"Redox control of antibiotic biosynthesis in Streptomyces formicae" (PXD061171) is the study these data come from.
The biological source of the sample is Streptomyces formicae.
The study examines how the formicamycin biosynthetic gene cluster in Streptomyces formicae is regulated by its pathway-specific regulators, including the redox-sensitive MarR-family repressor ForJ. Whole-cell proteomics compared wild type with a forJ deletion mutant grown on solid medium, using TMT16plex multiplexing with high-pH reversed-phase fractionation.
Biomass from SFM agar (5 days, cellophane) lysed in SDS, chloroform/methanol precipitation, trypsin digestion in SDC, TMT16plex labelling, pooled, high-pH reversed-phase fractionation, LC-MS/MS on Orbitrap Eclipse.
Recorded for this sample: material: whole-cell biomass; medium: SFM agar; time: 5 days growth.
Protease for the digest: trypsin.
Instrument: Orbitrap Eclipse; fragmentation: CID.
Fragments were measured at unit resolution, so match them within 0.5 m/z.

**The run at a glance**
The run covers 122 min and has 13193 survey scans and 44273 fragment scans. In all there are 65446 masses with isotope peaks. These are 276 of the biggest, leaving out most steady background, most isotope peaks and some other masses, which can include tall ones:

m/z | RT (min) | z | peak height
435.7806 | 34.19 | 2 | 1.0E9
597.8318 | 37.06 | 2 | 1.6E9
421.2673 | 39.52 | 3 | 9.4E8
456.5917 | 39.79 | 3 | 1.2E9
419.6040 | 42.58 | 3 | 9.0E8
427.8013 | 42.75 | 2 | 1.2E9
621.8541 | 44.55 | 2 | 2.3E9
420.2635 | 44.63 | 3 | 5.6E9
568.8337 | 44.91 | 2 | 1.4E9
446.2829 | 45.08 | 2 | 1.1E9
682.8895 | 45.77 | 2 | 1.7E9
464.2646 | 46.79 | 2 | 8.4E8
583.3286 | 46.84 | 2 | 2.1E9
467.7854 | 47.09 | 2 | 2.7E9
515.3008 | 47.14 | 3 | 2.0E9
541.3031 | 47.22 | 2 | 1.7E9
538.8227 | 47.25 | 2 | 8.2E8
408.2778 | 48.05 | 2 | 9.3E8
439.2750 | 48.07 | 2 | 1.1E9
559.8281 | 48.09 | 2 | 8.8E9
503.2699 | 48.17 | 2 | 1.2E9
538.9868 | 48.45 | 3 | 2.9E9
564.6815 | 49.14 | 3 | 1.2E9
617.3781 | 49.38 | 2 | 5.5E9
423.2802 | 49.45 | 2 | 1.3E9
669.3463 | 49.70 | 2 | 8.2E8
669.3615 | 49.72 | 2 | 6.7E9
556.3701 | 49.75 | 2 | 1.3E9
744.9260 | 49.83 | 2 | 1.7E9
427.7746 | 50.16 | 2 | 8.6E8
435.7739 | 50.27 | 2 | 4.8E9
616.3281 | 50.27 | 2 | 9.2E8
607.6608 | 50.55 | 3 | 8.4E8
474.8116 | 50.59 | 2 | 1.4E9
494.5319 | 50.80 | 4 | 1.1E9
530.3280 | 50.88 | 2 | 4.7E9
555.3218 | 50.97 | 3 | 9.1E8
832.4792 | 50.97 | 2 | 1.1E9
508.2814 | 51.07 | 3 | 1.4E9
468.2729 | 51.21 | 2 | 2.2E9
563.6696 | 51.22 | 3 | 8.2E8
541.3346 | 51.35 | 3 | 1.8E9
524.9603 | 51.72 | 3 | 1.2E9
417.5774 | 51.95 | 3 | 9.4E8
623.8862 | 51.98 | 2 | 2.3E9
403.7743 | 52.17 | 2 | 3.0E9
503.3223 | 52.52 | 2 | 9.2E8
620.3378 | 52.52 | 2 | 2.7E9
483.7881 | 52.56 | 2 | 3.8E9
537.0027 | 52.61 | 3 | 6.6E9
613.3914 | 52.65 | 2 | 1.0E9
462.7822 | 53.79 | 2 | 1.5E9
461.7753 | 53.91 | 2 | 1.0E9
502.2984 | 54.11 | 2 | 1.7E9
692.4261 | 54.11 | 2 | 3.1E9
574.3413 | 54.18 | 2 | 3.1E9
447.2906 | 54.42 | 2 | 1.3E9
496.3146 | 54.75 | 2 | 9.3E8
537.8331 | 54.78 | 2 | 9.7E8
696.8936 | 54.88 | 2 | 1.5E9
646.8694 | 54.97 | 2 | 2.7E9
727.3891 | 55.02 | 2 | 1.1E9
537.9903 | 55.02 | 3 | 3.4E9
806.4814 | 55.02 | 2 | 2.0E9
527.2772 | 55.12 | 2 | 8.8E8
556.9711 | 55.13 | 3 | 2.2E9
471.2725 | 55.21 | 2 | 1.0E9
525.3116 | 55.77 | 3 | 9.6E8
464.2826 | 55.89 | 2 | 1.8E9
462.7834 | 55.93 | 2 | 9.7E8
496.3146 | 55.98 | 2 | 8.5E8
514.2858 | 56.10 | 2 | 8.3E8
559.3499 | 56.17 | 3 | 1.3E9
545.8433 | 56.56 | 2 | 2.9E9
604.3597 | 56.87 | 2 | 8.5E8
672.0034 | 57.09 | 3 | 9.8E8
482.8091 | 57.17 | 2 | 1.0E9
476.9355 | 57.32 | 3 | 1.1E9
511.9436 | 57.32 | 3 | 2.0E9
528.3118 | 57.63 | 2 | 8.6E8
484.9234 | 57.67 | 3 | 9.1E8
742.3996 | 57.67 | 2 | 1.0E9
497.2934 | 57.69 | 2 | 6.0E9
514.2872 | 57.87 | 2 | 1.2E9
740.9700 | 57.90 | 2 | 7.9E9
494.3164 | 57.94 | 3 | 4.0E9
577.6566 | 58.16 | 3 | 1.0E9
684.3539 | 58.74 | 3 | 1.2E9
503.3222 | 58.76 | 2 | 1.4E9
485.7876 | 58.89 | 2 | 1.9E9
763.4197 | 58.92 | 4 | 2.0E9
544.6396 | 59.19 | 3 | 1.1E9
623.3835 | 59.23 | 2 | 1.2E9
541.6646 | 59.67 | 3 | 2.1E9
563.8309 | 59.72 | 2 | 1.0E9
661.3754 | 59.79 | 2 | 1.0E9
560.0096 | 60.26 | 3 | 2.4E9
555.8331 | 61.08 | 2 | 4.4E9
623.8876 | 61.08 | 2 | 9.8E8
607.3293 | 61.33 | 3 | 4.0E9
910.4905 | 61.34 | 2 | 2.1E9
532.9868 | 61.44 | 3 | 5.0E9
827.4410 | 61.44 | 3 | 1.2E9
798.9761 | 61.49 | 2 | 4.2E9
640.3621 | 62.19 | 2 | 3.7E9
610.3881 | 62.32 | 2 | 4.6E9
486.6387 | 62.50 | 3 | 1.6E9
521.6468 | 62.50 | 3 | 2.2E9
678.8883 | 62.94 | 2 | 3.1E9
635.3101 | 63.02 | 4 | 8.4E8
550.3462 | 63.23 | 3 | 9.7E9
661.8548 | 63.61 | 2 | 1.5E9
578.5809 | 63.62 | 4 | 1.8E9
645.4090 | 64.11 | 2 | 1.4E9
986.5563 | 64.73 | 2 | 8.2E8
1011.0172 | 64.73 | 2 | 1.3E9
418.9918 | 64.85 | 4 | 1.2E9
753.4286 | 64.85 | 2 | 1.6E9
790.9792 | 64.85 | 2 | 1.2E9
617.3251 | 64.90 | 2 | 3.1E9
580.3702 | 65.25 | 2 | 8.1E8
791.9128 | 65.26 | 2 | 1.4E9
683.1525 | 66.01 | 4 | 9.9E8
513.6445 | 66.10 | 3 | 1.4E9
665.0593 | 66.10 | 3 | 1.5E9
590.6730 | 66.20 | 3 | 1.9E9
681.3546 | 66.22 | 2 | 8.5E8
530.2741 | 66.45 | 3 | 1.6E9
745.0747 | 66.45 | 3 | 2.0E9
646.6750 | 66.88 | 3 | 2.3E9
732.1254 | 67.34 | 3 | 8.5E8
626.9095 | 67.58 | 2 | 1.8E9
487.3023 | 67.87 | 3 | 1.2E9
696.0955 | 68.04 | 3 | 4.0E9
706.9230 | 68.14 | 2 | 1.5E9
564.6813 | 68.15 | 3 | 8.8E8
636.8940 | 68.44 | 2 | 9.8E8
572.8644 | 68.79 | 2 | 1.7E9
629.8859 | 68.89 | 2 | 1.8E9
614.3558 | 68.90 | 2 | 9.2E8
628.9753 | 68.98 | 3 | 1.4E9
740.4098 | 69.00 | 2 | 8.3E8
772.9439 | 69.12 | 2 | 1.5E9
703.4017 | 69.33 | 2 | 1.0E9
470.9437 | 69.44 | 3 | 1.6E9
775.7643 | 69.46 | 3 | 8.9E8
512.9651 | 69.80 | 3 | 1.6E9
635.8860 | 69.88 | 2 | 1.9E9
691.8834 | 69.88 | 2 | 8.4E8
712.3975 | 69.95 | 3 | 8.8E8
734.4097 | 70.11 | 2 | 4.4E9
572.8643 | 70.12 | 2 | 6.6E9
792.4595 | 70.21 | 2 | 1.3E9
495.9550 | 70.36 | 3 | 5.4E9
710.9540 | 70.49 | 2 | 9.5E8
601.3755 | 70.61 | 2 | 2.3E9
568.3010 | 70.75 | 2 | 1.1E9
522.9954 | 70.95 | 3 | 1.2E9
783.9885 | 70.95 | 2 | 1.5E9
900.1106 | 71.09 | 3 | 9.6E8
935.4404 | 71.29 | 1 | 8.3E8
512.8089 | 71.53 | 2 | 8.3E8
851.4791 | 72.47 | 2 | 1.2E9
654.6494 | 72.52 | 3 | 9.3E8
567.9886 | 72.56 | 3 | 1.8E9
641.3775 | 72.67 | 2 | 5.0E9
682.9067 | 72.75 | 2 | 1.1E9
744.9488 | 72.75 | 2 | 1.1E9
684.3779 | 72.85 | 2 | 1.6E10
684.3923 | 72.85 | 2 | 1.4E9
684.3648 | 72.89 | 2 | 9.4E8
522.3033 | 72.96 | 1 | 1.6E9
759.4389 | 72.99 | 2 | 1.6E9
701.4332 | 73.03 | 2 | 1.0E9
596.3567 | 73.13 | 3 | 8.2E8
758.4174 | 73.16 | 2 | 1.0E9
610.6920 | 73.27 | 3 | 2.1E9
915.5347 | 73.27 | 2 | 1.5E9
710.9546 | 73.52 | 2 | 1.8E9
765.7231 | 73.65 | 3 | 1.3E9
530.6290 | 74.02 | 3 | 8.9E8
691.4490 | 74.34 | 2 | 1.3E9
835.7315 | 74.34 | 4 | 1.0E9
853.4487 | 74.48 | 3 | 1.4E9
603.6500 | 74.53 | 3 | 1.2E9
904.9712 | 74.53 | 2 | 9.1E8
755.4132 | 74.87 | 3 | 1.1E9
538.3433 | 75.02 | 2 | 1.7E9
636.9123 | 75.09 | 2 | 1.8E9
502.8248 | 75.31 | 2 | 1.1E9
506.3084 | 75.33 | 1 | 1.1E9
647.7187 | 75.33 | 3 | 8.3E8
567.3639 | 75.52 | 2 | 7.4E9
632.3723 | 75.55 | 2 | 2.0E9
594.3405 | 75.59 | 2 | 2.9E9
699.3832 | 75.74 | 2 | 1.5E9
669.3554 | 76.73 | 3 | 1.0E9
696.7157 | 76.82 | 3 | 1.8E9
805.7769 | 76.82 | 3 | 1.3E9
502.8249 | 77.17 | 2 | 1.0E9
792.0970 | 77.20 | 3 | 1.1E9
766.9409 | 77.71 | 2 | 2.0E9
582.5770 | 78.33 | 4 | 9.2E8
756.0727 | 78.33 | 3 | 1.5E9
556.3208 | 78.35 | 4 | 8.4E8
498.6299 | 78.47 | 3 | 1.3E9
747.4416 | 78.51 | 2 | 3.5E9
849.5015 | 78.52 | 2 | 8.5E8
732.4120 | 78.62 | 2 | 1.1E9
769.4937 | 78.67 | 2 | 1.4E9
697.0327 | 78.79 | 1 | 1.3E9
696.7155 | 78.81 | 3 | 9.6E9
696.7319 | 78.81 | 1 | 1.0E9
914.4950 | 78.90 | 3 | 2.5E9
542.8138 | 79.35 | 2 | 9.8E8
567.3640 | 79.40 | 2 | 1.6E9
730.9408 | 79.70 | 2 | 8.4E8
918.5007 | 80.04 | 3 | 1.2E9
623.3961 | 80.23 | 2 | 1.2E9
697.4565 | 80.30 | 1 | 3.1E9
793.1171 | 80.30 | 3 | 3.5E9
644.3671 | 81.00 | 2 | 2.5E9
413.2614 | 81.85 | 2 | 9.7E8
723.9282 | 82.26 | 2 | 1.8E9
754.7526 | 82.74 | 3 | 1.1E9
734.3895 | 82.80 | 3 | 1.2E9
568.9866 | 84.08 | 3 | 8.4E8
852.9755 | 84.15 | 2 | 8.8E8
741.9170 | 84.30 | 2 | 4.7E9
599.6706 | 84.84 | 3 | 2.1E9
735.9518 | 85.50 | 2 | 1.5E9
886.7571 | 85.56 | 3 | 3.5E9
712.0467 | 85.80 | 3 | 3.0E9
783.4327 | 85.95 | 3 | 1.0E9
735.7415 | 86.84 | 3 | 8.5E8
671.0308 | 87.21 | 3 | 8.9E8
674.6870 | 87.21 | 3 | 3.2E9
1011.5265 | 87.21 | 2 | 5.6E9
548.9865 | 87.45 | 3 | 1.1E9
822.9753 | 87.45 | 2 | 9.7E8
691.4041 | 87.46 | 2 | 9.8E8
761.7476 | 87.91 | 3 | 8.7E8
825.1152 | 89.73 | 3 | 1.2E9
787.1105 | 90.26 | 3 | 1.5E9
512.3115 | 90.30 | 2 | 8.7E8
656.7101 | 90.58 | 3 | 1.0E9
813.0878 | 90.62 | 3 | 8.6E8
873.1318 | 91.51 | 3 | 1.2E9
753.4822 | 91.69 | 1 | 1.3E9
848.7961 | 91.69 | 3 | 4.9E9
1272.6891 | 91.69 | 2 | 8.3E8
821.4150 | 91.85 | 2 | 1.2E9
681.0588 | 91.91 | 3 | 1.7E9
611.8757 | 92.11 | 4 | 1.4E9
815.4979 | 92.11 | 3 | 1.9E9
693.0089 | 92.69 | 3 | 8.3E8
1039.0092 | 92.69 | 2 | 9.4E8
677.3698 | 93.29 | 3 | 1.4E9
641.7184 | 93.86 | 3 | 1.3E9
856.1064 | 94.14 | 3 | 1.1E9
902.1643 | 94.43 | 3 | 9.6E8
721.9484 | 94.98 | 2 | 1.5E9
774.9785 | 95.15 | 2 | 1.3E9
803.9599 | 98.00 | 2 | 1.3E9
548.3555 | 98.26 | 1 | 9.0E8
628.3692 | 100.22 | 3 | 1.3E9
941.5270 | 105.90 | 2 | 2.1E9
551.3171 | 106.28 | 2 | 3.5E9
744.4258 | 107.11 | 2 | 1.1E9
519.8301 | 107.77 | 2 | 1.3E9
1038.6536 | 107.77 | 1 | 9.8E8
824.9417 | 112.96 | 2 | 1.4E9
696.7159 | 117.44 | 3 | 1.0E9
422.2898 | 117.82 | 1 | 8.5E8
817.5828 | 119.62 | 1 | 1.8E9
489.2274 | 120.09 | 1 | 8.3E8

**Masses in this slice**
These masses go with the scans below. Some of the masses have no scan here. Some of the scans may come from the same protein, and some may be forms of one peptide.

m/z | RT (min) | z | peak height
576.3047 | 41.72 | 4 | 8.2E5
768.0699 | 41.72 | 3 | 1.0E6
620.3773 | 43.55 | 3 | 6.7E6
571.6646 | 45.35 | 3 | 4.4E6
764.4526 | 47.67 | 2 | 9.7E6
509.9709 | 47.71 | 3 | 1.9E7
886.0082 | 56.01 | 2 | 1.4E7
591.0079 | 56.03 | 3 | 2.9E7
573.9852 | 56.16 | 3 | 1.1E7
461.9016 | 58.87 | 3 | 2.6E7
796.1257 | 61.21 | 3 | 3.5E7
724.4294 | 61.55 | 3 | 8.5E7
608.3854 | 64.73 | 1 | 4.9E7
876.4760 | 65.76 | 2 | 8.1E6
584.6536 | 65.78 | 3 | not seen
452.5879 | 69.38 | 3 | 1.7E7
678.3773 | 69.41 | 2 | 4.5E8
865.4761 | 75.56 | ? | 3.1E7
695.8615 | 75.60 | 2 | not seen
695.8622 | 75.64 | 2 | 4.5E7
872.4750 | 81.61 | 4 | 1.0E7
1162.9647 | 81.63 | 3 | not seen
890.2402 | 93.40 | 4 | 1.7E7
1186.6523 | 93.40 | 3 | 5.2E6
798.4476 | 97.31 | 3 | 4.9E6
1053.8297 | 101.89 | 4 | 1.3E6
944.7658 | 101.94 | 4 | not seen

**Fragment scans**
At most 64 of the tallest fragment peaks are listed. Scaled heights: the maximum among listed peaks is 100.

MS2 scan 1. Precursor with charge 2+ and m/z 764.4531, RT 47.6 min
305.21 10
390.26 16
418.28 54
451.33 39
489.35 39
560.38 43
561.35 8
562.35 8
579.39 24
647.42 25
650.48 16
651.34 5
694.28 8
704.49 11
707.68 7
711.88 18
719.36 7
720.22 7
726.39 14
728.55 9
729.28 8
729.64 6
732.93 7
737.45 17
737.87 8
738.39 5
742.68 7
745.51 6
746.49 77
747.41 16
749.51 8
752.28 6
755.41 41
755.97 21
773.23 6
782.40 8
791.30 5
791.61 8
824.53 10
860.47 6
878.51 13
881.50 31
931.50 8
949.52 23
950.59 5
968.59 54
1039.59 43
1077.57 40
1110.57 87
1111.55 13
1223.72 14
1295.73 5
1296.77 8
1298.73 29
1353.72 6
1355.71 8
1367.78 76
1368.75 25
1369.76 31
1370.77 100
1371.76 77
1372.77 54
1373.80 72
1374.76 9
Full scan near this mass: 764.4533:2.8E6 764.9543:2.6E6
Putative peptide: [TMTpro]-LAASGSSAQK[TMTpro]
ID confidence: almost certain
Identified fragments: 451.33 is y1+; 579.39 is y2+; 650.48 is y3+; 737.45 is y4+; 824.53 is y5+; 881.50 is y6+; 968.59 is y7+; 1039.59 is y8+; 1110.57 is y9+; 418.28 is b1+; 489.35 is b2+; 560.38 is b3+; 647.42 is b4+; 704.49 is b5+; 791.61 is b6+; 878.51 is b7+; 949.52 is b8+; 1077.57 is b9+; 562.35 is y2-NH3+; 719.36 is y4-H2O+; 860.47 is b7-H2O+; 931.50 is b8-H2O+; 390.26 is a1+; 755.41 is precursor-H2O++; 651.34 is y3+ iso1; 1111.55 is y9+ iso1

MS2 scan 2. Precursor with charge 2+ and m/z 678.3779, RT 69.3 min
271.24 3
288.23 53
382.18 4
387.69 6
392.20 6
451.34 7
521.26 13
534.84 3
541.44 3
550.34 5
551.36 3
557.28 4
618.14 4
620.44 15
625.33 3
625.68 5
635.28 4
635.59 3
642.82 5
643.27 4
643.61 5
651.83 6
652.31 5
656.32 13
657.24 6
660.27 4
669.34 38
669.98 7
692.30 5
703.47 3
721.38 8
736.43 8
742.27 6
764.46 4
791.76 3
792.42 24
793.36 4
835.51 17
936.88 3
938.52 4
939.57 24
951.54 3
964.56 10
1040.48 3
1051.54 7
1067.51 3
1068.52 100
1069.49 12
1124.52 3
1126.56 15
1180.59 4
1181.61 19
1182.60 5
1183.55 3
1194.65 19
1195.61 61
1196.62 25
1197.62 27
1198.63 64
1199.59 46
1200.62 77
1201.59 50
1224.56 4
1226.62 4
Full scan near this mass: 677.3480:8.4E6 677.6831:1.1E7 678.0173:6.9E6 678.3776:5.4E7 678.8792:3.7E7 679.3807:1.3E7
Putative peptide: [TMTpro]-SEVTAFELR
ID confidence: almost certain
Identified fragments: 288.23 is y2+; 736.43 is y6+; 835.51 is y7+; 964.56 is y8+; 392.20 is b1+; 521.26 is b2+; 620.44 is b3+; 721.38 is b4+; 792.42 is b5+; 939.57 is b6+; 1068.52 is b7+; 1181.61 is b8+; 271.24 is y2-NH3+; 703.47 is b4-H2O+; 764.46 is a5+; 669.34 is precursor-H2O++; 793.36 is b5+ iso1; 1069.49 is b7+ iso1; 1182.60 is b8+ iso1

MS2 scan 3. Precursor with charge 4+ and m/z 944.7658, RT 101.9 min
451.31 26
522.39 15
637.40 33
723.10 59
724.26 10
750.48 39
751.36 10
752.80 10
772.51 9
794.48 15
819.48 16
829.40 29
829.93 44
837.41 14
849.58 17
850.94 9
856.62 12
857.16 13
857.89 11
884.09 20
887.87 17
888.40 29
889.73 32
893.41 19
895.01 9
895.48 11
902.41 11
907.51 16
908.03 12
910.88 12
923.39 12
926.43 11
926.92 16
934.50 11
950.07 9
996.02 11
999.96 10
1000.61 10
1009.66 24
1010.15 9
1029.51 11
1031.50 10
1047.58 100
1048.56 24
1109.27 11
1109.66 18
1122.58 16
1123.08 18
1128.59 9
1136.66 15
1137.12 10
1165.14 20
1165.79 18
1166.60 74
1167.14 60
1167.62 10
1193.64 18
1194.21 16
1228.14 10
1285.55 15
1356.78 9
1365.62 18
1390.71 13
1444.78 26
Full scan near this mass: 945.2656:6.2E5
Putative peptide: [TMTpro]-DSQAIDLPM[Oxidation]VGGPIAIGYNVPGVDNLVLDAK[TMTpro]
ID confidence: almost certain
Identified fragments: 451.31 is y1+; 522.39 is y2+; 637.40 is y3+; 750.48 is y4+; 849.58 is y5+; 1444.78 is y11+; 723.10 is y11++; 772.51 is y12++; 996.02 is y16++; 1031.50 is y17++; 1136.66 is y19++; 1165.14 is y20++; 1193.64 is y21++; 819.48 is b5+; 934.50 is b6+; 1047.58 is b7+; 1390.71 is b10+; 893.41 is b15++; 950.07 is b16++; 1166.60 is b20++; 751.36 is y4+ iso1; 1048.56 is b7+ iso1

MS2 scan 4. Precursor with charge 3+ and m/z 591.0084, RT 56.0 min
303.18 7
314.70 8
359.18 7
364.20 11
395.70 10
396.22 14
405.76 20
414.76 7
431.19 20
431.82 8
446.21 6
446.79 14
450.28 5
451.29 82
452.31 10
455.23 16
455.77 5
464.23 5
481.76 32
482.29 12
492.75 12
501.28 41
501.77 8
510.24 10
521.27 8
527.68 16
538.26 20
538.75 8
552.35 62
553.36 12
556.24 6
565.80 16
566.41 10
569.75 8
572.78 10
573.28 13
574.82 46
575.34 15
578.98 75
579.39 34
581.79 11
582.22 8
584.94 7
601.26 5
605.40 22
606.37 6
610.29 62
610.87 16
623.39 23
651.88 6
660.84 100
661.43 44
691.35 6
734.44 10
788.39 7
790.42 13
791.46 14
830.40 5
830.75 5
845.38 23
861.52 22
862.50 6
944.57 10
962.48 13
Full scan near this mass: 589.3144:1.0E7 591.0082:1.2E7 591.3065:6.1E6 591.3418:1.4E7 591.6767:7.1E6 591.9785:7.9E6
Putative peptide: [TMTpro]-ATVDVATGEATK[TMTpro]
ID confidence: almost certain
Identified fragments: 451.29 is y1+; 552.35 is y2+; 623.39 is y3+; 455.77 is y6++; 691.35 is b4+; 790.42 is b5+; 861.52 is b6+; 431.19 is b6++; 962.48 is b7+; 481.76 is b7++; 510.24 is b8++; 574.82 is b9++; 610.29 is b10++; 660.84 is b11++; 605.40 is y3-H2O+; 734.44 is y4-H2O+; 791.46 is y5-H2O+; 944.57 is b7-H2O+; 501.28 is b8-H2O++; 565.80 is b9-H2O++; 601.26 is b10-H2O++; 651.88 is b11-H2O++; 452.31 is y1+ iso1; 553.36 is y2+ iso1; 862.50 is b6+ iso1

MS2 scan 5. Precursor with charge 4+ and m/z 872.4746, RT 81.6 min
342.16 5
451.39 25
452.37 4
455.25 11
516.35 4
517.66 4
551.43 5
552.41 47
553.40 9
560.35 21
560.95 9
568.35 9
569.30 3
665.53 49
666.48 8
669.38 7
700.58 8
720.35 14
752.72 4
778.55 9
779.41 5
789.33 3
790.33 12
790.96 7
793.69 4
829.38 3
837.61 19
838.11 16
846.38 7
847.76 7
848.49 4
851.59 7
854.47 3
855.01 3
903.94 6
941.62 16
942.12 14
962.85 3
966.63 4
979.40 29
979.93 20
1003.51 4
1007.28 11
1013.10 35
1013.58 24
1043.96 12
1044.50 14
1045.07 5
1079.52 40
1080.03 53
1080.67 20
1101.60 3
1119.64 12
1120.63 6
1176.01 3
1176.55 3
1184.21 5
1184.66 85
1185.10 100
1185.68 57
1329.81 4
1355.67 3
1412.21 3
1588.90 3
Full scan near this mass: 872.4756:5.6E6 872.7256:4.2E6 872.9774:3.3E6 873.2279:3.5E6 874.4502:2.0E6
Putative peptide: [TMTpro]-SEDGQNVLK[TMTpro]DNDYAPIPDEIITK[TMTpro]
ID confidence: almost certain
Identified fragments: 451.39 is y1+; 552.41 is y2+; 665.53 is y3+; 778.55 is y4+; 1119.64 is y7+; 560.35 is y7++; 1329.81 is y9+; 962.85 is b12++; 1044.50 is b13++; 1080.03 is b14++; 1185.10 is b16++; 1101.60 is y7-H2O+; 452.37 is y1+ iso1; 553.40 is y2+ iso1; 666.48 is y3+ iso1; 779.41 is y4+ iso1; 1120.63 is y7+ iso1

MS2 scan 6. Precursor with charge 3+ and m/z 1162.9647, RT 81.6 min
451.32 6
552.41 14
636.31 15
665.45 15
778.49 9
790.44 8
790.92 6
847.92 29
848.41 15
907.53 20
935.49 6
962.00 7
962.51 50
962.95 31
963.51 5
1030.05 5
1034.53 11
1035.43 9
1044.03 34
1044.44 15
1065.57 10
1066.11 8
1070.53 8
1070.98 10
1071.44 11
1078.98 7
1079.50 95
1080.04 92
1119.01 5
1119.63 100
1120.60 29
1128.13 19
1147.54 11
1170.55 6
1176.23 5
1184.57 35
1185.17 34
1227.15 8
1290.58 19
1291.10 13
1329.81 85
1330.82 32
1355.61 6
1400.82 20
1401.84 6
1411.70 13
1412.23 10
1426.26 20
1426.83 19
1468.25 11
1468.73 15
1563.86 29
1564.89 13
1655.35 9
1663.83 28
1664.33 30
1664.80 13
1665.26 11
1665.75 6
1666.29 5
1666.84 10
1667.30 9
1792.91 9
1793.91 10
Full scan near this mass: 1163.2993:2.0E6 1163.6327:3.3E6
The same neutral mass as scan 5, at another charge and at about the same time. Recurring here: that scan's b12++, b13++, y1+, y2+, y3+, y4+, y7+ and y9+.
Putative peptide: [TMTpro]-SEDGQNVLK[TMTpro]DNDYAPIPDEIITK[TMTpro]
ID confidence: almost certain
Identified fragments: 451.32 is y1+; 552.41 is y2+; 665.45 is y3+; 778.49 is y4+; 907.53 is y5+; 1119.63 is y7+; 1329.81 is y9+; 1400.82 is y10+; 1563.86 is y11+; 1792.91 is y13+; 1170.55 is y15++; 1227.15 is y16++; 1426.26 is y20++; 636.31 is b3+; 935.49 is b6+; 1034.53 is b7+; 1147.54 is b8+; 790.44 is b9++; 847.92 is b10++; 962.51 is b12++; 1044.03 is b13++; 1079.50 is b14++; 1128.13 is b15++; 1184.57 is b16++; 1290.58 is b18++; 1355.61 is b19++; 1411.70 is b20++; 1468.73 is b21++; 1070.53 is b14-H2O++; 1119.01 is b15-H2O++; 1035.43 is b7+ iso1; 1120.60 is y7+ iso1; 1330.82 is y9+ iso1; 1401.84 is y10+ iso1; 1564.89 is y11+ iso1; 1793.91 is y13+ iso1

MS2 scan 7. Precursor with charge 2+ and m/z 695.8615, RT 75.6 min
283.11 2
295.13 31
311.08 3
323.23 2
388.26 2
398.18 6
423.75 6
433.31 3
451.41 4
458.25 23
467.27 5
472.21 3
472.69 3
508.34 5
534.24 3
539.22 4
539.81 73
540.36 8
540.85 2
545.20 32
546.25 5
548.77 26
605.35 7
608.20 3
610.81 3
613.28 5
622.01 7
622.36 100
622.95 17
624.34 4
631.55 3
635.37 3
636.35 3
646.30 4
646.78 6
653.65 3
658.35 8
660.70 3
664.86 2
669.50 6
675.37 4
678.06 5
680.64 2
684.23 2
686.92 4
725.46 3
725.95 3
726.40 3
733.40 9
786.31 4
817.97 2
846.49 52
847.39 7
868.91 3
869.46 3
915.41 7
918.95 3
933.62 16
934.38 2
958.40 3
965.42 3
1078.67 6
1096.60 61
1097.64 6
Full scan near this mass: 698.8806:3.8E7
Putative peptide: [TMTpro]-QTAGAISYFE
ID confidence: almost certain
Identified fragments: 295.13 is y2+; 458.25 is y3+; 545.20 is y4+; 658.35 is y5+; 786.31 is y7+; 958.40 is y9+; 433.31 is b1+; 534.24 is b2+; 605.35 is b3+; 733.40 is b5+; 846.49 is b6+; 933.62 is b7+; 1096.60 is b8+; 1078.67 is b8-H2O+; 546.25 is y4+ iso1; 847.39 is b6+ iso1; 1097.64 is b8+ iso1

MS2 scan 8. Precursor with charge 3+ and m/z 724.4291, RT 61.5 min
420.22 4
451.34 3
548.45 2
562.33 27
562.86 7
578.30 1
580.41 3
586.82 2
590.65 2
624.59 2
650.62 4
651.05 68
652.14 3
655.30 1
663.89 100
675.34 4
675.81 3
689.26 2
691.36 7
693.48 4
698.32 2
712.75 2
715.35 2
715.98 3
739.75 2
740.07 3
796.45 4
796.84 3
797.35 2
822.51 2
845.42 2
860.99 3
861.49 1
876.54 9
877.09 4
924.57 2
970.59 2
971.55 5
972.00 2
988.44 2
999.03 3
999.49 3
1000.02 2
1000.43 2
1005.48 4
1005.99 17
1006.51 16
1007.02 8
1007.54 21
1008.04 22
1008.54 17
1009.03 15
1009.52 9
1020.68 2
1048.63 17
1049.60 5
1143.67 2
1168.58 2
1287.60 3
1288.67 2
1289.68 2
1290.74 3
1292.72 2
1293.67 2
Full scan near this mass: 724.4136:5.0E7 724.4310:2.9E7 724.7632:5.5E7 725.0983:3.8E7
Putative peptide: [TMTpro]-DSALK[TMTpro]PEEIEK[TMTpro]
ID confidence: almost certain
Identified fragments: 451.34 is y1+; 580.41 is y2+; 693.48 is y3+; 822.51 is y4+; 1048.63 is y6+; 876.54 is y10++; 420.22 is b1+; 578.30 is b3+; 691.36 is b4+; 740.07 is b8++; 796.45 is b9++; 860.99 is b10++; 562.33 is b5++ or y2-H2O+; 1049.60 is y6+ iso1

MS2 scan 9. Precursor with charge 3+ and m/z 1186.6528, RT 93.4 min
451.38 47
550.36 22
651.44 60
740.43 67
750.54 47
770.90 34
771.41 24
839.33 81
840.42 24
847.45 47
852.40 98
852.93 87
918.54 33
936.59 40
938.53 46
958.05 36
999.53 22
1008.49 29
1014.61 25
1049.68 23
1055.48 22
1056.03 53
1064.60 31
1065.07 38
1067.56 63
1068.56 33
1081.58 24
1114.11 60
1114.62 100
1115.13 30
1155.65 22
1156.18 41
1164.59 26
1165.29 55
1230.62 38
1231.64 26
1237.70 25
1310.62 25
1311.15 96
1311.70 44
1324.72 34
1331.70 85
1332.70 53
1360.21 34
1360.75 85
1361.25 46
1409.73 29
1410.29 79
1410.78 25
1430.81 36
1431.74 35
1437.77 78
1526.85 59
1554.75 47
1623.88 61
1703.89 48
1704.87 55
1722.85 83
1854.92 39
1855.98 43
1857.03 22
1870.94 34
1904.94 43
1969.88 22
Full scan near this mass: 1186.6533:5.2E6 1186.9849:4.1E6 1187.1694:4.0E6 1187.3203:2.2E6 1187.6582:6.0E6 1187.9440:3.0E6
Putative peptide: [TMTpro]-NYK[TMTpro]PTAEGAYPITLVTYEVVC[Carbamidomethyl]EK[TMTpro]
ID confidence: almost certain
Identified fragments: 451.38 is y1+; 740.43 is y3+; 839.33 is y4+; 938.53 is y5+; 1067.56 is y6+; 1230.62 is y7+; 1331.70 is y8+; 1430.81 is y9+; 1854.92 is y13+; 1014.61 is b3+; 770.90 is b9++; 1703.89 is b10+; 852.40 is b10++; 1008.49 is b13++; 1065.07 is b14++; 1114.62 is b15++; 1311.15 is b18++; 1360.21 is b19++; 1409.73 is b20++; 1554.75 is b22++; 1049.68 is y6-H2O+; 1055.48 is b14-H2O++; 1155.65 is b16-H2O++; 999.53 is b13-NH3++ or b13-H2O++; 1164.59 is b16++ or y18-H2O++; 840.42 is y4+ iso1; 1068.56 is y6+ iso1; 1231.64 is y7+ iso1; 1332.70 is y8+ iso1; 1431.74 is y9+ iso1; 1704.87 is b10+ iso1; 1855.98 is y13+ iso1

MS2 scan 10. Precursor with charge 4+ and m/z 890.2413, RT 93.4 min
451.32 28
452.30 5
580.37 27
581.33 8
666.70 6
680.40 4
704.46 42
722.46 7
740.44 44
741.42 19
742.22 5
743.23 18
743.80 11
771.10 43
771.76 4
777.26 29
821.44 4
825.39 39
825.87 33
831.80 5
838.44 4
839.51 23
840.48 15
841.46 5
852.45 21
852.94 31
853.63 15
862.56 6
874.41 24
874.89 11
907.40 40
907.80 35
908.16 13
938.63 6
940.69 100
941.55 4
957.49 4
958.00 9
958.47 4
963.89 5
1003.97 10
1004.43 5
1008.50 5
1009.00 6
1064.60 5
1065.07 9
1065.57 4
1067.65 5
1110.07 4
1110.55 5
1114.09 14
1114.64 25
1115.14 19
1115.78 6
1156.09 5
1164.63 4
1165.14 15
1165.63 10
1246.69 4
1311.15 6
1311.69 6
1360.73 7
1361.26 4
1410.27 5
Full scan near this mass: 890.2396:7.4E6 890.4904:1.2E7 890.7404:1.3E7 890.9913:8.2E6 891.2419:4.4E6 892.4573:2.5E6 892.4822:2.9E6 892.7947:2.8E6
Same neutral mass as scan 9, in a different charge state and at about the same time. Shared peaks include that scan's b9++, y1+, y3+, y4+, y5+ and y6+.
Putative peptide: [TMTpro]-NYK[TMTpro]PTAEGAYPITLVTYEVVC[Carbamidomethyl]EK[TMTpro]
ID confidence: almost certain
Identified fragments: 451.32 is y1+; 580.37 is y2+; 740.44 is y3+; 839.51 is y4+; 938.63 is y5+; 1067.65 is y6+; 771.10 is b9++; 852.94 is b10++; 958.00 is b12++; 1114.09 is b15++; 722.46 is y3-H2O+; 821.44 is y4-H2O+; 452.30 is y1+ iso1; 581.33 is y2+ iso1; 741.42 is y3+ iso1; 840.48 is y4+ iso1

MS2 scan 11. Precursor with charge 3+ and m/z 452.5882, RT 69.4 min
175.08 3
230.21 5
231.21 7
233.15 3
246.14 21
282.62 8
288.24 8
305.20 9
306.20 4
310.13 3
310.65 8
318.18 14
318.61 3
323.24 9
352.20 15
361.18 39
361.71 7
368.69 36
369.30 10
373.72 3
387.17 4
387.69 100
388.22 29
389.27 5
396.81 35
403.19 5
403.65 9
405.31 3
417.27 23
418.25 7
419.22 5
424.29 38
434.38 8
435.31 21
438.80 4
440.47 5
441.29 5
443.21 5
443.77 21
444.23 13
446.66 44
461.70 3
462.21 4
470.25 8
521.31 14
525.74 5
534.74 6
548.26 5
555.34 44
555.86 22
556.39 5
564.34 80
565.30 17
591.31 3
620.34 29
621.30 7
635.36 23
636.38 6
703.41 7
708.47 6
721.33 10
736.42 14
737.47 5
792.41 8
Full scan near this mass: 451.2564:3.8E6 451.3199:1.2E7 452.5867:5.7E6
Same neutral mass as scan 2, at another charge and at about the same time. Recurring here: scan 2's b2+, b3+, b4+, b5+, y2+ and y6+.
Putative peptide: [TMTpro]-SEVTAFELR
ID confidence: almost certain
Identified fragments: 175.08 is y1+; 288.24 is y2+; 417.27 is y3+; 564.34 is y4+; 282.62 is y4++; 635.36 is y5+; 318.18 is y5++; 736.42 is y6+; 368.69 is y6++; 521.31 is b2+; 620.34 is b3+; 721.33 is b4+; 361.18 is b4++; 792.41 is b5+; 396.81 is b5++; 470.25 is b6++; 591.31 is b8++; 703.41 is b4-H2O+; 352.20 is b4-H2O++; 387.69 is b5-H2O++; 446.66 is precursor-H2O+++; 565.30 is y4+ iso1; 621.30 is b3+ iso1; 636.38 is y5+ iso1; 737.47 is y6+ iso1

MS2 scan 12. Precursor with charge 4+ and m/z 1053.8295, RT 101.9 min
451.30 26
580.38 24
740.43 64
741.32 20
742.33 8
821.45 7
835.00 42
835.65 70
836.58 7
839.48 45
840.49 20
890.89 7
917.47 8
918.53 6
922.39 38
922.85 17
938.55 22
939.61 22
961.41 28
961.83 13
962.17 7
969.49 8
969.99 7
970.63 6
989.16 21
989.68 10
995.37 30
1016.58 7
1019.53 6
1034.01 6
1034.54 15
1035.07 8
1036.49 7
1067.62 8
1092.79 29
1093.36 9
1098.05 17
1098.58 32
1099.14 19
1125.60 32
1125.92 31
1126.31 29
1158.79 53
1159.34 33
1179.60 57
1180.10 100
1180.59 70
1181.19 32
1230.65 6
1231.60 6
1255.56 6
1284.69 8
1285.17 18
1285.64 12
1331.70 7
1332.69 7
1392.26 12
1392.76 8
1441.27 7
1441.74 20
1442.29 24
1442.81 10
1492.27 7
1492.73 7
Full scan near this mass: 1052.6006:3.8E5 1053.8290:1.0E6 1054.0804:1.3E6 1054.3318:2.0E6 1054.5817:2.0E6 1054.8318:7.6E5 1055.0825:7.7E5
Against scan 9, this peptide measures about 654.35 Da heavier. Shared peaks include scan 9's y1+, y3+, y4+, y5+, y6+, y7+ and y8+. Shifted by that mass, divided by the ion's charge: scan 9's b14++ to 1392.26 (b20++ here), b15++ to 1441.74 (b21++ here).
Putative peptide: [TMTpro]-DLALELNYK[TMTpro]PTAEGAYPITLVTYEVVC[Carbamidomethyl]EK[TMTpro]
ID confidence: almost certain
Identified fragments: 451.30 is y1+; 580.38 is y2+; 740.43 is y3+; 839.48 is y4+; 938.55 is y5+; 1067.62 is y6+; 1230.65 is y7+; 1331.70 is y8+; 835.00 is b9++; 969.49 is b12++; 1034.54 is b13++; 1098.58 is b15++; 1180.10 is b16++; 1285.17 is b18++; 1392.26 is b20++; 1441.74 is b21++; 821.45 is y4-H2O+; 741.32 is y3+ iso1; 840.49 is y4+ iso1; 1332.69 is y8+ iso1

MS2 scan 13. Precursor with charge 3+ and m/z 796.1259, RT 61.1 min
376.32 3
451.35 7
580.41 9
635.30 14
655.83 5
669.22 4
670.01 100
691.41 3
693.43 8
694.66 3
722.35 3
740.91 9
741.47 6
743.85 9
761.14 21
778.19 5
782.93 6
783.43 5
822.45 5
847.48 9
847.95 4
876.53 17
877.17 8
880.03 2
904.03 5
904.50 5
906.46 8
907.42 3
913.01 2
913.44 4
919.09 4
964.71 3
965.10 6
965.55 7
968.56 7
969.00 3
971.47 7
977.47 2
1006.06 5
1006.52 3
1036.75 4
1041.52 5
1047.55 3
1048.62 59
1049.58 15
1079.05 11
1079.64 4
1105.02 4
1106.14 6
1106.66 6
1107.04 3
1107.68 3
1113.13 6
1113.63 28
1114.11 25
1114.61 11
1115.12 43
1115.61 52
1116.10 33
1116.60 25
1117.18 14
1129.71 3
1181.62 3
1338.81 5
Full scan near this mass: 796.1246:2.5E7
Compared with scan 8, the neutral mass is about 215.09 Da heavier. Recurring here: scan 8's y1+, y2+, y3+, y4+, y6+ and y10++. Shifted by that mass, divided by the ion's charge: that scan's b1+ to 635.30 (b4+ here), b4+ to 906.46 (b7+ here), b8++ to 847.48 (b11++ here), b9++ to 904.03 (b12++ here).
Putative peptide: [TMTpro]-AGSDSALK[TMTpro]PEEIEK[TMTpro]
ID confidence: almost certain
Identified fragments: 451.35 is y1+; 580.41 is y2+; 693.43 is y3+; 822.45 is y4+; 1048.62 is y6+; 740.91 is y7++; 876.53 is y10++; 977.47 is y12++; 1006.06 is y13++; 376.32 is b1+; 635.30 is b4+; 722.35 is b5+; 906.46 is b7+; 1338.81 is b8+; 670.01 is b8++; 782.93 is b10++; 847.48 is b11++; 904.03 is b12++; 907.42 is b7+ iso1; 1049.58 is y6+ iso1

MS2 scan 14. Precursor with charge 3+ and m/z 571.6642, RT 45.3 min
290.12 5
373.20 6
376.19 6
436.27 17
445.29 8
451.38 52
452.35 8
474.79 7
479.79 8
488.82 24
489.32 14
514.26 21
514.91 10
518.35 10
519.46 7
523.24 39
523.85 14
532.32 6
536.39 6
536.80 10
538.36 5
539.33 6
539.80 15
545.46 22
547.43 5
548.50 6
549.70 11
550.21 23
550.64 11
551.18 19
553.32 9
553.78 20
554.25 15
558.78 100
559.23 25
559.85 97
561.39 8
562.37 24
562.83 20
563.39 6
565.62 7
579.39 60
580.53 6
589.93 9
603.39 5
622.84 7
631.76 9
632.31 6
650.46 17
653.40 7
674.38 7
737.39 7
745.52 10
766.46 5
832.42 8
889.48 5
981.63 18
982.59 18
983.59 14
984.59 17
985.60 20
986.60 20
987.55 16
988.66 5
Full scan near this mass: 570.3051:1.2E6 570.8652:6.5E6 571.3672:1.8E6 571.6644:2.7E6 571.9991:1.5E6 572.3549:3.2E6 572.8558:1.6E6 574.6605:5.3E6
Compared with scan 1, this peptide measures about 185.08 Da heavier. Recurring here: scan 1's y1+, y2+, y3+ and y4+. Moved by the same mass: that scan's b1+ to 603.39 (b3+ here), b2+ to 674.38 (b4+ here), b3+ to 745.52 (b5+ here), b4+ to 832.42 (b6+ here), b5+ to 889.48 (b7+ here).
Putative peptide: [TMTpro]-GQLAASGSSAQK[TMTpro]
ID confidence: almost certain
Identified fragments: 451.38 is y1+; 579.39 is y2+; 650.46 is y3+; 737.39 is y4+; 603.39 is b3+; 674.38 is b4+; 745.52 is b5+; 832.42 is b6+; 889.48 is b7+; 445.29 is b7++; 488.82 is b8++; 532.32 is b9++; 631.76 is b11++; 561.39 is y2-H2O+; 562.37 is y2-NH3+; 436.27 is b7-H2O++; 523.24 is b9-H2O++; 558.78 is b10-H2O++; 452.35 is y1+ iso1; 580.53 is y2+ iso1

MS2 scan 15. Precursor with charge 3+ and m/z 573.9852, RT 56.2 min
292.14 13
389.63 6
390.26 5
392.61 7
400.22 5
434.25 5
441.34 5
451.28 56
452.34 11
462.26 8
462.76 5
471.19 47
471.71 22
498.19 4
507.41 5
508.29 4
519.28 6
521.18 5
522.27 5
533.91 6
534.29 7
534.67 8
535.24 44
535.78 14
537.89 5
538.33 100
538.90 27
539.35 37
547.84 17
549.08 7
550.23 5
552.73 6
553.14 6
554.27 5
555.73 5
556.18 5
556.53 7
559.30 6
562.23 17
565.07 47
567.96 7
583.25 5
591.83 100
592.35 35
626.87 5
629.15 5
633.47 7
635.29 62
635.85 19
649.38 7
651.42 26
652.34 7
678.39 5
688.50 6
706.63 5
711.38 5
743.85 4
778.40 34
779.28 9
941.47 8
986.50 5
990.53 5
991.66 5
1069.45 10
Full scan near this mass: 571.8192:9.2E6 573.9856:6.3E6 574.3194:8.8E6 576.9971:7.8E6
Putative peptide: [TMTpro]-ESGAEYQLSK[TMTpro]
ID confidence: almost certain
Identified fragments: 451.28 is y1+; 538.33 is y2+; 651.42 is y3+; 521.18 is b2+; 649.38 is b4+; 778.40 is b5+; 941.47 is b6+; 471.19 is b6++; 1069.45 is b7+; 535.24 is b7++; 591.83 is b8++; 635.29 is b9++; 633.47 is y3-H2O+; 462.26 is b6-H2O++; 452.34 is y1+ iso1; 652.34 is y3+ iso1; 779.28 is b5+ iso1

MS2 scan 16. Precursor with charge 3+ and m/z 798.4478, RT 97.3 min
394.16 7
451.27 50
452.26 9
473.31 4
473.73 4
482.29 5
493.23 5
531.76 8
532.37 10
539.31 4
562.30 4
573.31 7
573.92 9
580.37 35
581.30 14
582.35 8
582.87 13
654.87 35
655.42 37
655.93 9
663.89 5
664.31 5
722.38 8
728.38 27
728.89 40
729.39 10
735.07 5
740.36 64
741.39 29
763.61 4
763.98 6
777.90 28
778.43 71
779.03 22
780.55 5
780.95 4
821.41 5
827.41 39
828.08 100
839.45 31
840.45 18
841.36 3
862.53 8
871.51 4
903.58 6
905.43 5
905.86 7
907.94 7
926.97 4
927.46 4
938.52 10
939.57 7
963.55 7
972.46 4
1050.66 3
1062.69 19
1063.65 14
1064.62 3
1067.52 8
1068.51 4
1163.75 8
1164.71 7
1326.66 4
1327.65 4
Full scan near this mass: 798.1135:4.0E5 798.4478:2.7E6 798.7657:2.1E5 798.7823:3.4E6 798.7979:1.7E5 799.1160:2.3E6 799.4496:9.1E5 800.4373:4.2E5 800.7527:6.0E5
Compared with scan 10, this peptide measures about 1164.61 Da lighter. The peaks in common include that scan's y1+, y2+, y3+, y4+, y5+ and y6+. Shifted by that mass, divided by the ion's charge: that scan's b15++ to 531.76 (b7++ here).
Putative peptide: [TMTpro]-AYPITLVTYEVVC[Carbamidomethyl]EK[TMTpro]
ID confidence: almost certain
Identified fragments: 451.27 is y1+; 580.37 is y2+; 740.36 is y3+; 839.45 is y4+; 938.52 is y5+; 1067.52 is y6+; 539.31 is b2+; 963.55 is b6+; 1062.69 is b7+; 531.76 is b7++; 1163.75 is b8+; 1326.66 is b9+; 663.89 is b9++; 728.89 is b10++; 778.43 is b11++; 827.41 is b12++; 562.30 is y2-H2O+; 722.38 is y3-H2O+; 821.41 is y4-H2O+; 573.31 is b8-H2O++; 654.87 is b9-H2O++; 452.26 is y1+ iso1; 581.30 is y2+ iso1; 741.39 is y3+ iso1; 840.45 is y4+ iso1; 939.57 is y5+ iso1; 1063.65 is b7+ iso1; 1068.51 is y6+ iso1; 1327.65 is b9+ iso1

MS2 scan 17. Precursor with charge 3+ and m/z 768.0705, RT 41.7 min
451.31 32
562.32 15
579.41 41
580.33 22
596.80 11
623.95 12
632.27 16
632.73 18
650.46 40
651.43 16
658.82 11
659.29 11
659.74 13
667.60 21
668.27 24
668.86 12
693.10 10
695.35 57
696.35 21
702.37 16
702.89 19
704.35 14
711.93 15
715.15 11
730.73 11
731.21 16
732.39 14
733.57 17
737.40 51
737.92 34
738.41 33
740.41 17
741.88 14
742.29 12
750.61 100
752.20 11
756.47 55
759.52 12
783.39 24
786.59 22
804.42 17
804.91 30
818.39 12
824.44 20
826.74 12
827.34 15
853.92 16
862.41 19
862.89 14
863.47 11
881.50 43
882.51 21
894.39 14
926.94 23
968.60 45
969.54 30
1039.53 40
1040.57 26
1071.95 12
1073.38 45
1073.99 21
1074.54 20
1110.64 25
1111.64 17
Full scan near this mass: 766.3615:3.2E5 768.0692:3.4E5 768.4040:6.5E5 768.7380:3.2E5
Relative to scan 14, the neutral mass is about 589.22 Da heavier. Shared peaks include scan 14's y1+, y2+, y3+ and y4+. Shifted by that mass, divided by the ion's charge: scan 14's b8++ to 783.39 (b13++ here).
Putative peptide: C[Carbamidomethyl]DDAK[TMTpro]GQLAASGSSAQK[TMTpro]
ID confidence: almost certain
Identified fragments: 451.31 is y1+; 579.41 is y2+; 650.46 is y3+; 737.40 is y4+; 824.44 is y5+; 881.50 is y6+; 968.60 is y7+; 1039.53 is y8+; 1110.64 is y9+; 894.39 is b5+; 596.80 is b8++; 783.39 is b13++; 862.41 is b15++; 926.94 is b16++; 651.43 is y3+ iso1; 882.51 is y6+ iso1; 969.54 is y7+ iso1; 1040.57 is y8+ iso1; 1111.64 is y9+ iso1

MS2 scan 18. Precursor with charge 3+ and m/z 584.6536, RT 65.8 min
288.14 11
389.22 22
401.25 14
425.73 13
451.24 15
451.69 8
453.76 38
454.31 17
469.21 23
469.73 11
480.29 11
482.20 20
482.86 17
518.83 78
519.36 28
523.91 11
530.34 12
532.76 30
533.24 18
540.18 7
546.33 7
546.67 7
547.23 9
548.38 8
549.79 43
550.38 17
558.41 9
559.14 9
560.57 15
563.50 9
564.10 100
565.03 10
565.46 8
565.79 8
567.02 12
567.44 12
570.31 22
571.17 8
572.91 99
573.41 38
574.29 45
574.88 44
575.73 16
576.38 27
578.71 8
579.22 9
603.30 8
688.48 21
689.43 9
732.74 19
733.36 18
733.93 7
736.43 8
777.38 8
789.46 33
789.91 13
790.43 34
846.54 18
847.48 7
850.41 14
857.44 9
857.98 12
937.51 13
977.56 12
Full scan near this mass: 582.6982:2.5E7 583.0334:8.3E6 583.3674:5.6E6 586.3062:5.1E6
Putative peptide: [TMTpro]-SGGTEGGLTTGELLR
ID confidence: almost certain
Identified fragments: 288.14 is y2+; 401.25 is y3+; 530.34 is y4+; 688.48 is y6+; 451.69 is y8++; 480.29 is y9++; 573.41 is y11++; 736.43 is b5+; 850.41 is b7+; 425.73 is b7++; 482.20 is b8++; 532.76 is b9++; 570.31 is y5-NH3+; 574.29 is b10-H2O++; 789.46 is y7+ or b14++; 578.71 is precursor-H2O+++; 571.17 is y5-NH3+ iso1; 689.43 is y6+ iso1

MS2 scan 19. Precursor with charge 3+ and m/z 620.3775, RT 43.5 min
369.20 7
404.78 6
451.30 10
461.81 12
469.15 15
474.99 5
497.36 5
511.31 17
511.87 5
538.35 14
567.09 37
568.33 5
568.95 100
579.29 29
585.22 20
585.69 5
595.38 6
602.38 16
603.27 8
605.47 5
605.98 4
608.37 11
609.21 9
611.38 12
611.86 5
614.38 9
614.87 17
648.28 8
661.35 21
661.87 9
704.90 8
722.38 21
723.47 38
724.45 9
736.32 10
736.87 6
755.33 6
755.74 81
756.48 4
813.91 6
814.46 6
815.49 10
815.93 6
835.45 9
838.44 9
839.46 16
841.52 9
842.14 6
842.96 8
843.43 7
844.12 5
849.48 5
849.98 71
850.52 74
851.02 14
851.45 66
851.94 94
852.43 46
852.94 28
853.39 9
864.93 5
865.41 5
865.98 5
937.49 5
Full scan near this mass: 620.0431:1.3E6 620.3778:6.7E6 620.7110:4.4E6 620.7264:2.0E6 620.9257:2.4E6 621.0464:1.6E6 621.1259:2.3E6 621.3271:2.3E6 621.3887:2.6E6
Putative peptide: [TMTpro]-K[TMTpro]ANVDNASK[TMTpro]
ID confidence: almost certain
Identified fragments: 451.30 is y1+; 538.35 is y2+; 723.47 is y4+; 838.44 is y5+; 937.49 is y6+; 469.15 is y6++; 461.81 is b3++; 511.31 is b4++; 568.95 is b5++; 661.35 is b7++; 704.90 is b8++; 614.38 is precursor-H2O+++; 724.45 is y4+ iso1

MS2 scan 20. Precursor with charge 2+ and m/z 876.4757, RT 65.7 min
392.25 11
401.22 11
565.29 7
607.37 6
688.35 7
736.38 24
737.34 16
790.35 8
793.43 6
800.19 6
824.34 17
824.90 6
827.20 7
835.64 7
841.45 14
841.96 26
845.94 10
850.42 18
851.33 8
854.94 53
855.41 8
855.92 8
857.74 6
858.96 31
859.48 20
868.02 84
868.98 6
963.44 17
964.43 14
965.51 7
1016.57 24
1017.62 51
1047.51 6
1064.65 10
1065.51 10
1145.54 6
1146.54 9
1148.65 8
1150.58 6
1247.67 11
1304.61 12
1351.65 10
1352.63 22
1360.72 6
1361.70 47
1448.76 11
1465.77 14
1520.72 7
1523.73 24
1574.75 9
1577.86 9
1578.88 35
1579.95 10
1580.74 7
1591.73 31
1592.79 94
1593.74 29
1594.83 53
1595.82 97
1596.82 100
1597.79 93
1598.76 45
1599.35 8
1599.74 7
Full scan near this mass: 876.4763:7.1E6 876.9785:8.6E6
Same neutral mass as scan 18, at another charge and at about the same time. Shared peaks include scan 18's b5+, b7+, y3+ and y6+.
Putative peptide: [TMTpro]-SGGTEGGLTTGELLR
ID confidence: highly likely
Identified fragments: 401.22 is y3+; 688.35 is y6+; 1016.57 is y10+; 1145.54 is y11+; 1360.72 is y14+; 392.25 is b1+; 607.37 is b4+; 736.38 is b5+; 793.43 is b6+; 850.42 is b7+; 963.44 is b8+; 1064.65 is b9+; 1351.65 is b12+; 1577.86 is b14+; 1047.51 is b9-NH3+; 851.33 is b7+ iso1

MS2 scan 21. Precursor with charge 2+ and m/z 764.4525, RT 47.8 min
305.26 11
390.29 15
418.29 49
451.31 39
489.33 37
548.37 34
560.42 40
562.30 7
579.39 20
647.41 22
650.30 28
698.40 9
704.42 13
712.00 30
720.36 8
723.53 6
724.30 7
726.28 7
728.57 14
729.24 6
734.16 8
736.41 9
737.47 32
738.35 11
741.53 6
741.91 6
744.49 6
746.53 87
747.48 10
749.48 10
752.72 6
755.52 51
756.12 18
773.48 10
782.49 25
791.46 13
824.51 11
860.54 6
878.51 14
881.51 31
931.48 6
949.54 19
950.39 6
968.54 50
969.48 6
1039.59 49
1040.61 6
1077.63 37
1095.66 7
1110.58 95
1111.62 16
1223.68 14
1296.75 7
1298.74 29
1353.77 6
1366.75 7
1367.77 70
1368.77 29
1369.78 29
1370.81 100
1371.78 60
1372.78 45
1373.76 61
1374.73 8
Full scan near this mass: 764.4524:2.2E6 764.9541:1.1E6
The same precursor as scan 1 and at about the same time. Recurring here: that scan's y2+, y3+, y4+, y5+, y6+, y7+, y8+ and y9+.
Putative peptide: [TMTpro]-LAASGSSAQK[TMTpro]
ID confidence: almost certain
Identified fragments: 451.31 is y1+; 579.39 is y2+; 650.30 is y3+; 737.47 is y4+; 824.51 is y5+; 881.51 is y6+; 968.54 is y7+; 1039.59 is y8+; 1110.58 is y9+; 418.29 is b1+; 489.33 is b2+; 560.42 is b3+; 647.41 is b4+; 704.42 is b5+; 791.46 is b6+; 878.51 is b7+; 949.54 is b8+; 1077.63 is b9+; 562.30 is y2-NH3+; 720.36 is y4-NH3+; 773.48 is b6-H2O+; 860.54 is b7-H2O+; 931.48 is b8-H2O+; 390.29 is a1+; 755.52 is precursor-H2O++; 738.35 is y4+ iso1; 950.39 is b8+ iso1; 969.48 is y7+ iso1; 1040.61 is y8+ iso1; 1111.62 is y9+ iso1

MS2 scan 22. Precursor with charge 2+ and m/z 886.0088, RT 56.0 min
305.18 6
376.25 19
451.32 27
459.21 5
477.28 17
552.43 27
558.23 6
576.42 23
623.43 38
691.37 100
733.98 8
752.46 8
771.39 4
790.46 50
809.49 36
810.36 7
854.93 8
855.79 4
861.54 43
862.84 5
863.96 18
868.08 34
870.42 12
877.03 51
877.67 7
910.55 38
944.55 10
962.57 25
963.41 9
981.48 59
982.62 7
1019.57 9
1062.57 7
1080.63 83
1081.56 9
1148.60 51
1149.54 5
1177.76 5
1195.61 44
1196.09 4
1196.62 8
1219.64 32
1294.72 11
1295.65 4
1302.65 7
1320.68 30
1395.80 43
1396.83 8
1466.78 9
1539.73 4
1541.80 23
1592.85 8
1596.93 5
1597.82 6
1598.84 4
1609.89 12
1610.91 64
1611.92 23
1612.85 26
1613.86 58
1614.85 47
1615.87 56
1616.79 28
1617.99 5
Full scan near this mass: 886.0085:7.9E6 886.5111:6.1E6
Same neutral mass as scan 4, at another charge and at about the same time. Recurring here: scan 4's b4+, b5+, b6+, b7+, y1+, y2+ and y3+.
Putative peptide: [TMTpro]-ATVDVATGEATK[TMTpro]
ID confidence: almost certain
Identified fragments: 451.32 is y1+; 552.43 is y2+; 623.43 is y3+; 752.46 is y4+; 809.49 is y5+; 910.55 is y6+; 981.48 is y7+; 1080.63 is y8+; 1195.61 is y9+; 1294.72 is y10+; 1395.80 is y11+; 376.25 is b1+; 477.28 is b2+; 576.42 is b3+; 691.37 is b4+; 790.46 is b5+; 861.54 is b6+; 962.57 is b7+; 1019.57 is b8+; 1148.60 is b9+; 1219.64 is b10+; 1320.68 is b11+; 1062.57 is y8-H2O+; 1177.76 is y9-H2O+; 459.21 is b2-H2O+; 558.23 is b3-H2O+; 944.55 is b7-H2O+; 1302.65 is b11-H2O+; 877.03 is precursor-H2O++; 810.36 is y5+ iso1; 963.41 is b7+ iso1; 982.62 is y7+ iso1; 1081.56 is y8+ iso1; 1149.54 is b9+ iso1; 1295.65 is y10+ iso1; 1396.83 is y11+ iso1

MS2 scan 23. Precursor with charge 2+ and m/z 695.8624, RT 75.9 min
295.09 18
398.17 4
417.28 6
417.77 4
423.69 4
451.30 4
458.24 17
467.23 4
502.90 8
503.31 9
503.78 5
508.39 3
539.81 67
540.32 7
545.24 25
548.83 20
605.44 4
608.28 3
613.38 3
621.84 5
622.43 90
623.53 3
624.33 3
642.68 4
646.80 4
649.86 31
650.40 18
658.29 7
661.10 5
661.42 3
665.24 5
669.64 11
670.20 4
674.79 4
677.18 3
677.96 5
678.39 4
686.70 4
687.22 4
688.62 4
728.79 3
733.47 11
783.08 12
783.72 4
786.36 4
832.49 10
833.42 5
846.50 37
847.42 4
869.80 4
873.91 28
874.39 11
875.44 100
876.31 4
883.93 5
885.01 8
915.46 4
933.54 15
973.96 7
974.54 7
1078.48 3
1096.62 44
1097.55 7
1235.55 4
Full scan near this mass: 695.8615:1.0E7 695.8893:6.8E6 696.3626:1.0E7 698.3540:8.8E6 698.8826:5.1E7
The same precursor as scan 7 and at about the same time. Recurring here: scan 7's b6+, b7+, b8+, y2+, y3+, y4+, y5+ and y7+.
Putative peptide: [TMTpro]-QTAGAISYFE
ID confidence: almost certain
Identified fragments: 295.09 is y2+; 458.24 is y3+; 545.24 is y4+; 658.29 is y5+; 786.36 is y7+; 605.44 is b3+; 733.47 is b5+; 846.50 is b6+; 933.54 is b7+; 1096.62 is b8+; 915.46 is b7-H2O+; 847.42 is b6+ iso1; 1097.55 is b8+ iso1

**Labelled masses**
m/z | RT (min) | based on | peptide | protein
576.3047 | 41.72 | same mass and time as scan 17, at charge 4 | C[Carbamidomethyl]DDAK[TMTpro]GQLAASGSSAQK[TMTpro] | Phosphate-binding protein (A0A291QBG6)
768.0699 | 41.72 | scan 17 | C[Carbamidomethyl]DDAK[TMTpro]GQLAASGSSAQK[TMTpro] | Phosphate-binding protein (A0A291QBG6)
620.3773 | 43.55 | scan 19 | [TMTpro]-K[TMTpro]ANVDNASK[TMTpro] | Phosphate-binding protein (A0A291QBG6)
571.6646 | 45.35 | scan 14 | [TMTpro]-GQLAASGSSAQK[TMTpro] | Phosphate-binding protein (A0A291QBG6)
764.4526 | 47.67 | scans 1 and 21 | [TMTpro]-LAASGSSAQK[TMTpro] | Phosphate-binding protein (A0A291QBG6)
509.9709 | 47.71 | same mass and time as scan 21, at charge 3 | [TMTpro]-LAASGSSAQK[TMTpro] | Phosphate-binding protein (A0A291QBG6)
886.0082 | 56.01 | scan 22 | [TMTpro]-ATVDVATGEATK[TMTpro] | aroC
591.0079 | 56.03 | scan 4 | [TMTpro]-ATVDVATGEATK[TMTpro] | aroC
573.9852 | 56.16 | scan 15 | [TMTpro]-ESGAEYQLSK[TMTpro] | Glutamine synthetase type I (A0A291Q6M2)
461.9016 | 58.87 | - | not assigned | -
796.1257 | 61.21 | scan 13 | [TMTpro]-AGSDSALK[TMTpro]PEEIEK[TMTpro] | Phosphate-binding protein (A0A291QBG6)
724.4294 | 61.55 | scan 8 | [TMTpro]-DSALK[TMTpro]PEEIEK[TMTpro] | Phosphate-binding protein (A0A291QBG6)
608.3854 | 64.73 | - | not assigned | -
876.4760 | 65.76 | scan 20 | [TMTpro]-SGGTEGGLTTGELLR | aroC
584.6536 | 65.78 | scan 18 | [TMTpro]-SGGTEGGLTTGELLR | aroC
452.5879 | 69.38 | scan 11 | [TMTpro]-SEVTAFELR | Glutamine synthetase type I (A0A291Q6M2)
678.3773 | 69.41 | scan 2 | [TMTpro]-SEVTAFELR | Glutamine synthetase type I (A0A291Q6M2)
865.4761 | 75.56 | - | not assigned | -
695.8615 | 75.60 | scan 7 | [TMTpro]-QTAGAISYFE | Phosphate-binding protein (A0A291QBG6)
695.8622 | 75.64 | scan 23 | [TMTpro]-QTAGAISYFE | Phosphate-binding protein (A0A291QBG6)
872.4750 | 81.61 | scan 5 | [TMTpro]-SEDGQNVLK[TMTpro]DNDYAPIPDEIITK[TMTpro] | Phosphate-binding protein (A0A291QBG6)
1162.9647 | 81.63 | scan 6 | [TMTpro]-SEDGQNVLK[TMTpro]DNDYAPIPDEIITK[TMTpro] | Phosphate-binding protein (A0A291QBG6)
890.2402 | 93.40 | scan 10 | [TMTpro]-NYK[TMTpro]PTAEGAYPITLVTYEVVC[Carbamidomethyl]EK[TMTpro] | Phosphate-binding protein (A0A291QBG6)
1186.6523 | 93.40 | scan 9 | [TMTpro]-NYK[TMTpro]PTAEGAYPITLVTYEVVC[Carbamidomethyl]EK[TMTpro] | Phosphate-binding protein (A0A291QBG6)
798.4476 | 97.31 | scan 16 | [TMTpro]-AYPITLVTYEVVC[Carbamidomethyl]EK[TMTpro] | Phosphate-binding protein (A0A291QBG6)
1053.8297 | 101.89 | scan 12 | [TMTpro]-DLALELNYK[TMTpro]PTAEGAYPITLVTYEVVC[Carbamidomethyl]EK[TMTpro] | Phosphate-binding protein (A0A291QBG6)
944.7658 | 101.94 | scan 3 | [TMTpro]-DSQAIDLPM[Oxidation]VGGPIAIGYNVPGVDNLVLDAK[TMTpro] | Phosphate-binding protein (A0A291QBG6)

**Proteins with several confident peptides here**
- Scans 1, 3, 5, 6, 7, 8, 9, 10, 12, 13, 14, 16, 17, 19, 21 and 23: 12 peptides of Phosphate-binding protein (KY5_3809, A0A291QBG6). These scans cover residues 50-66, 107-120, 127-157, 244-253, 275-283, 296-324 and 343-365 of its 374 residues.
- Scans 2, 11 and 15: 2 peptides of Glutamine synthetase type I (KY5_2234c, A0A291Q6M2). These scans cover residues 305-314 and 486-494 of its 500 residues.
- Scans 4, 18, 20 and 22: 2 peptides of Chorismate synthase (aroC, A0A291Q388). These scans cover residues 300-314 and 330-341 of its 397 residues.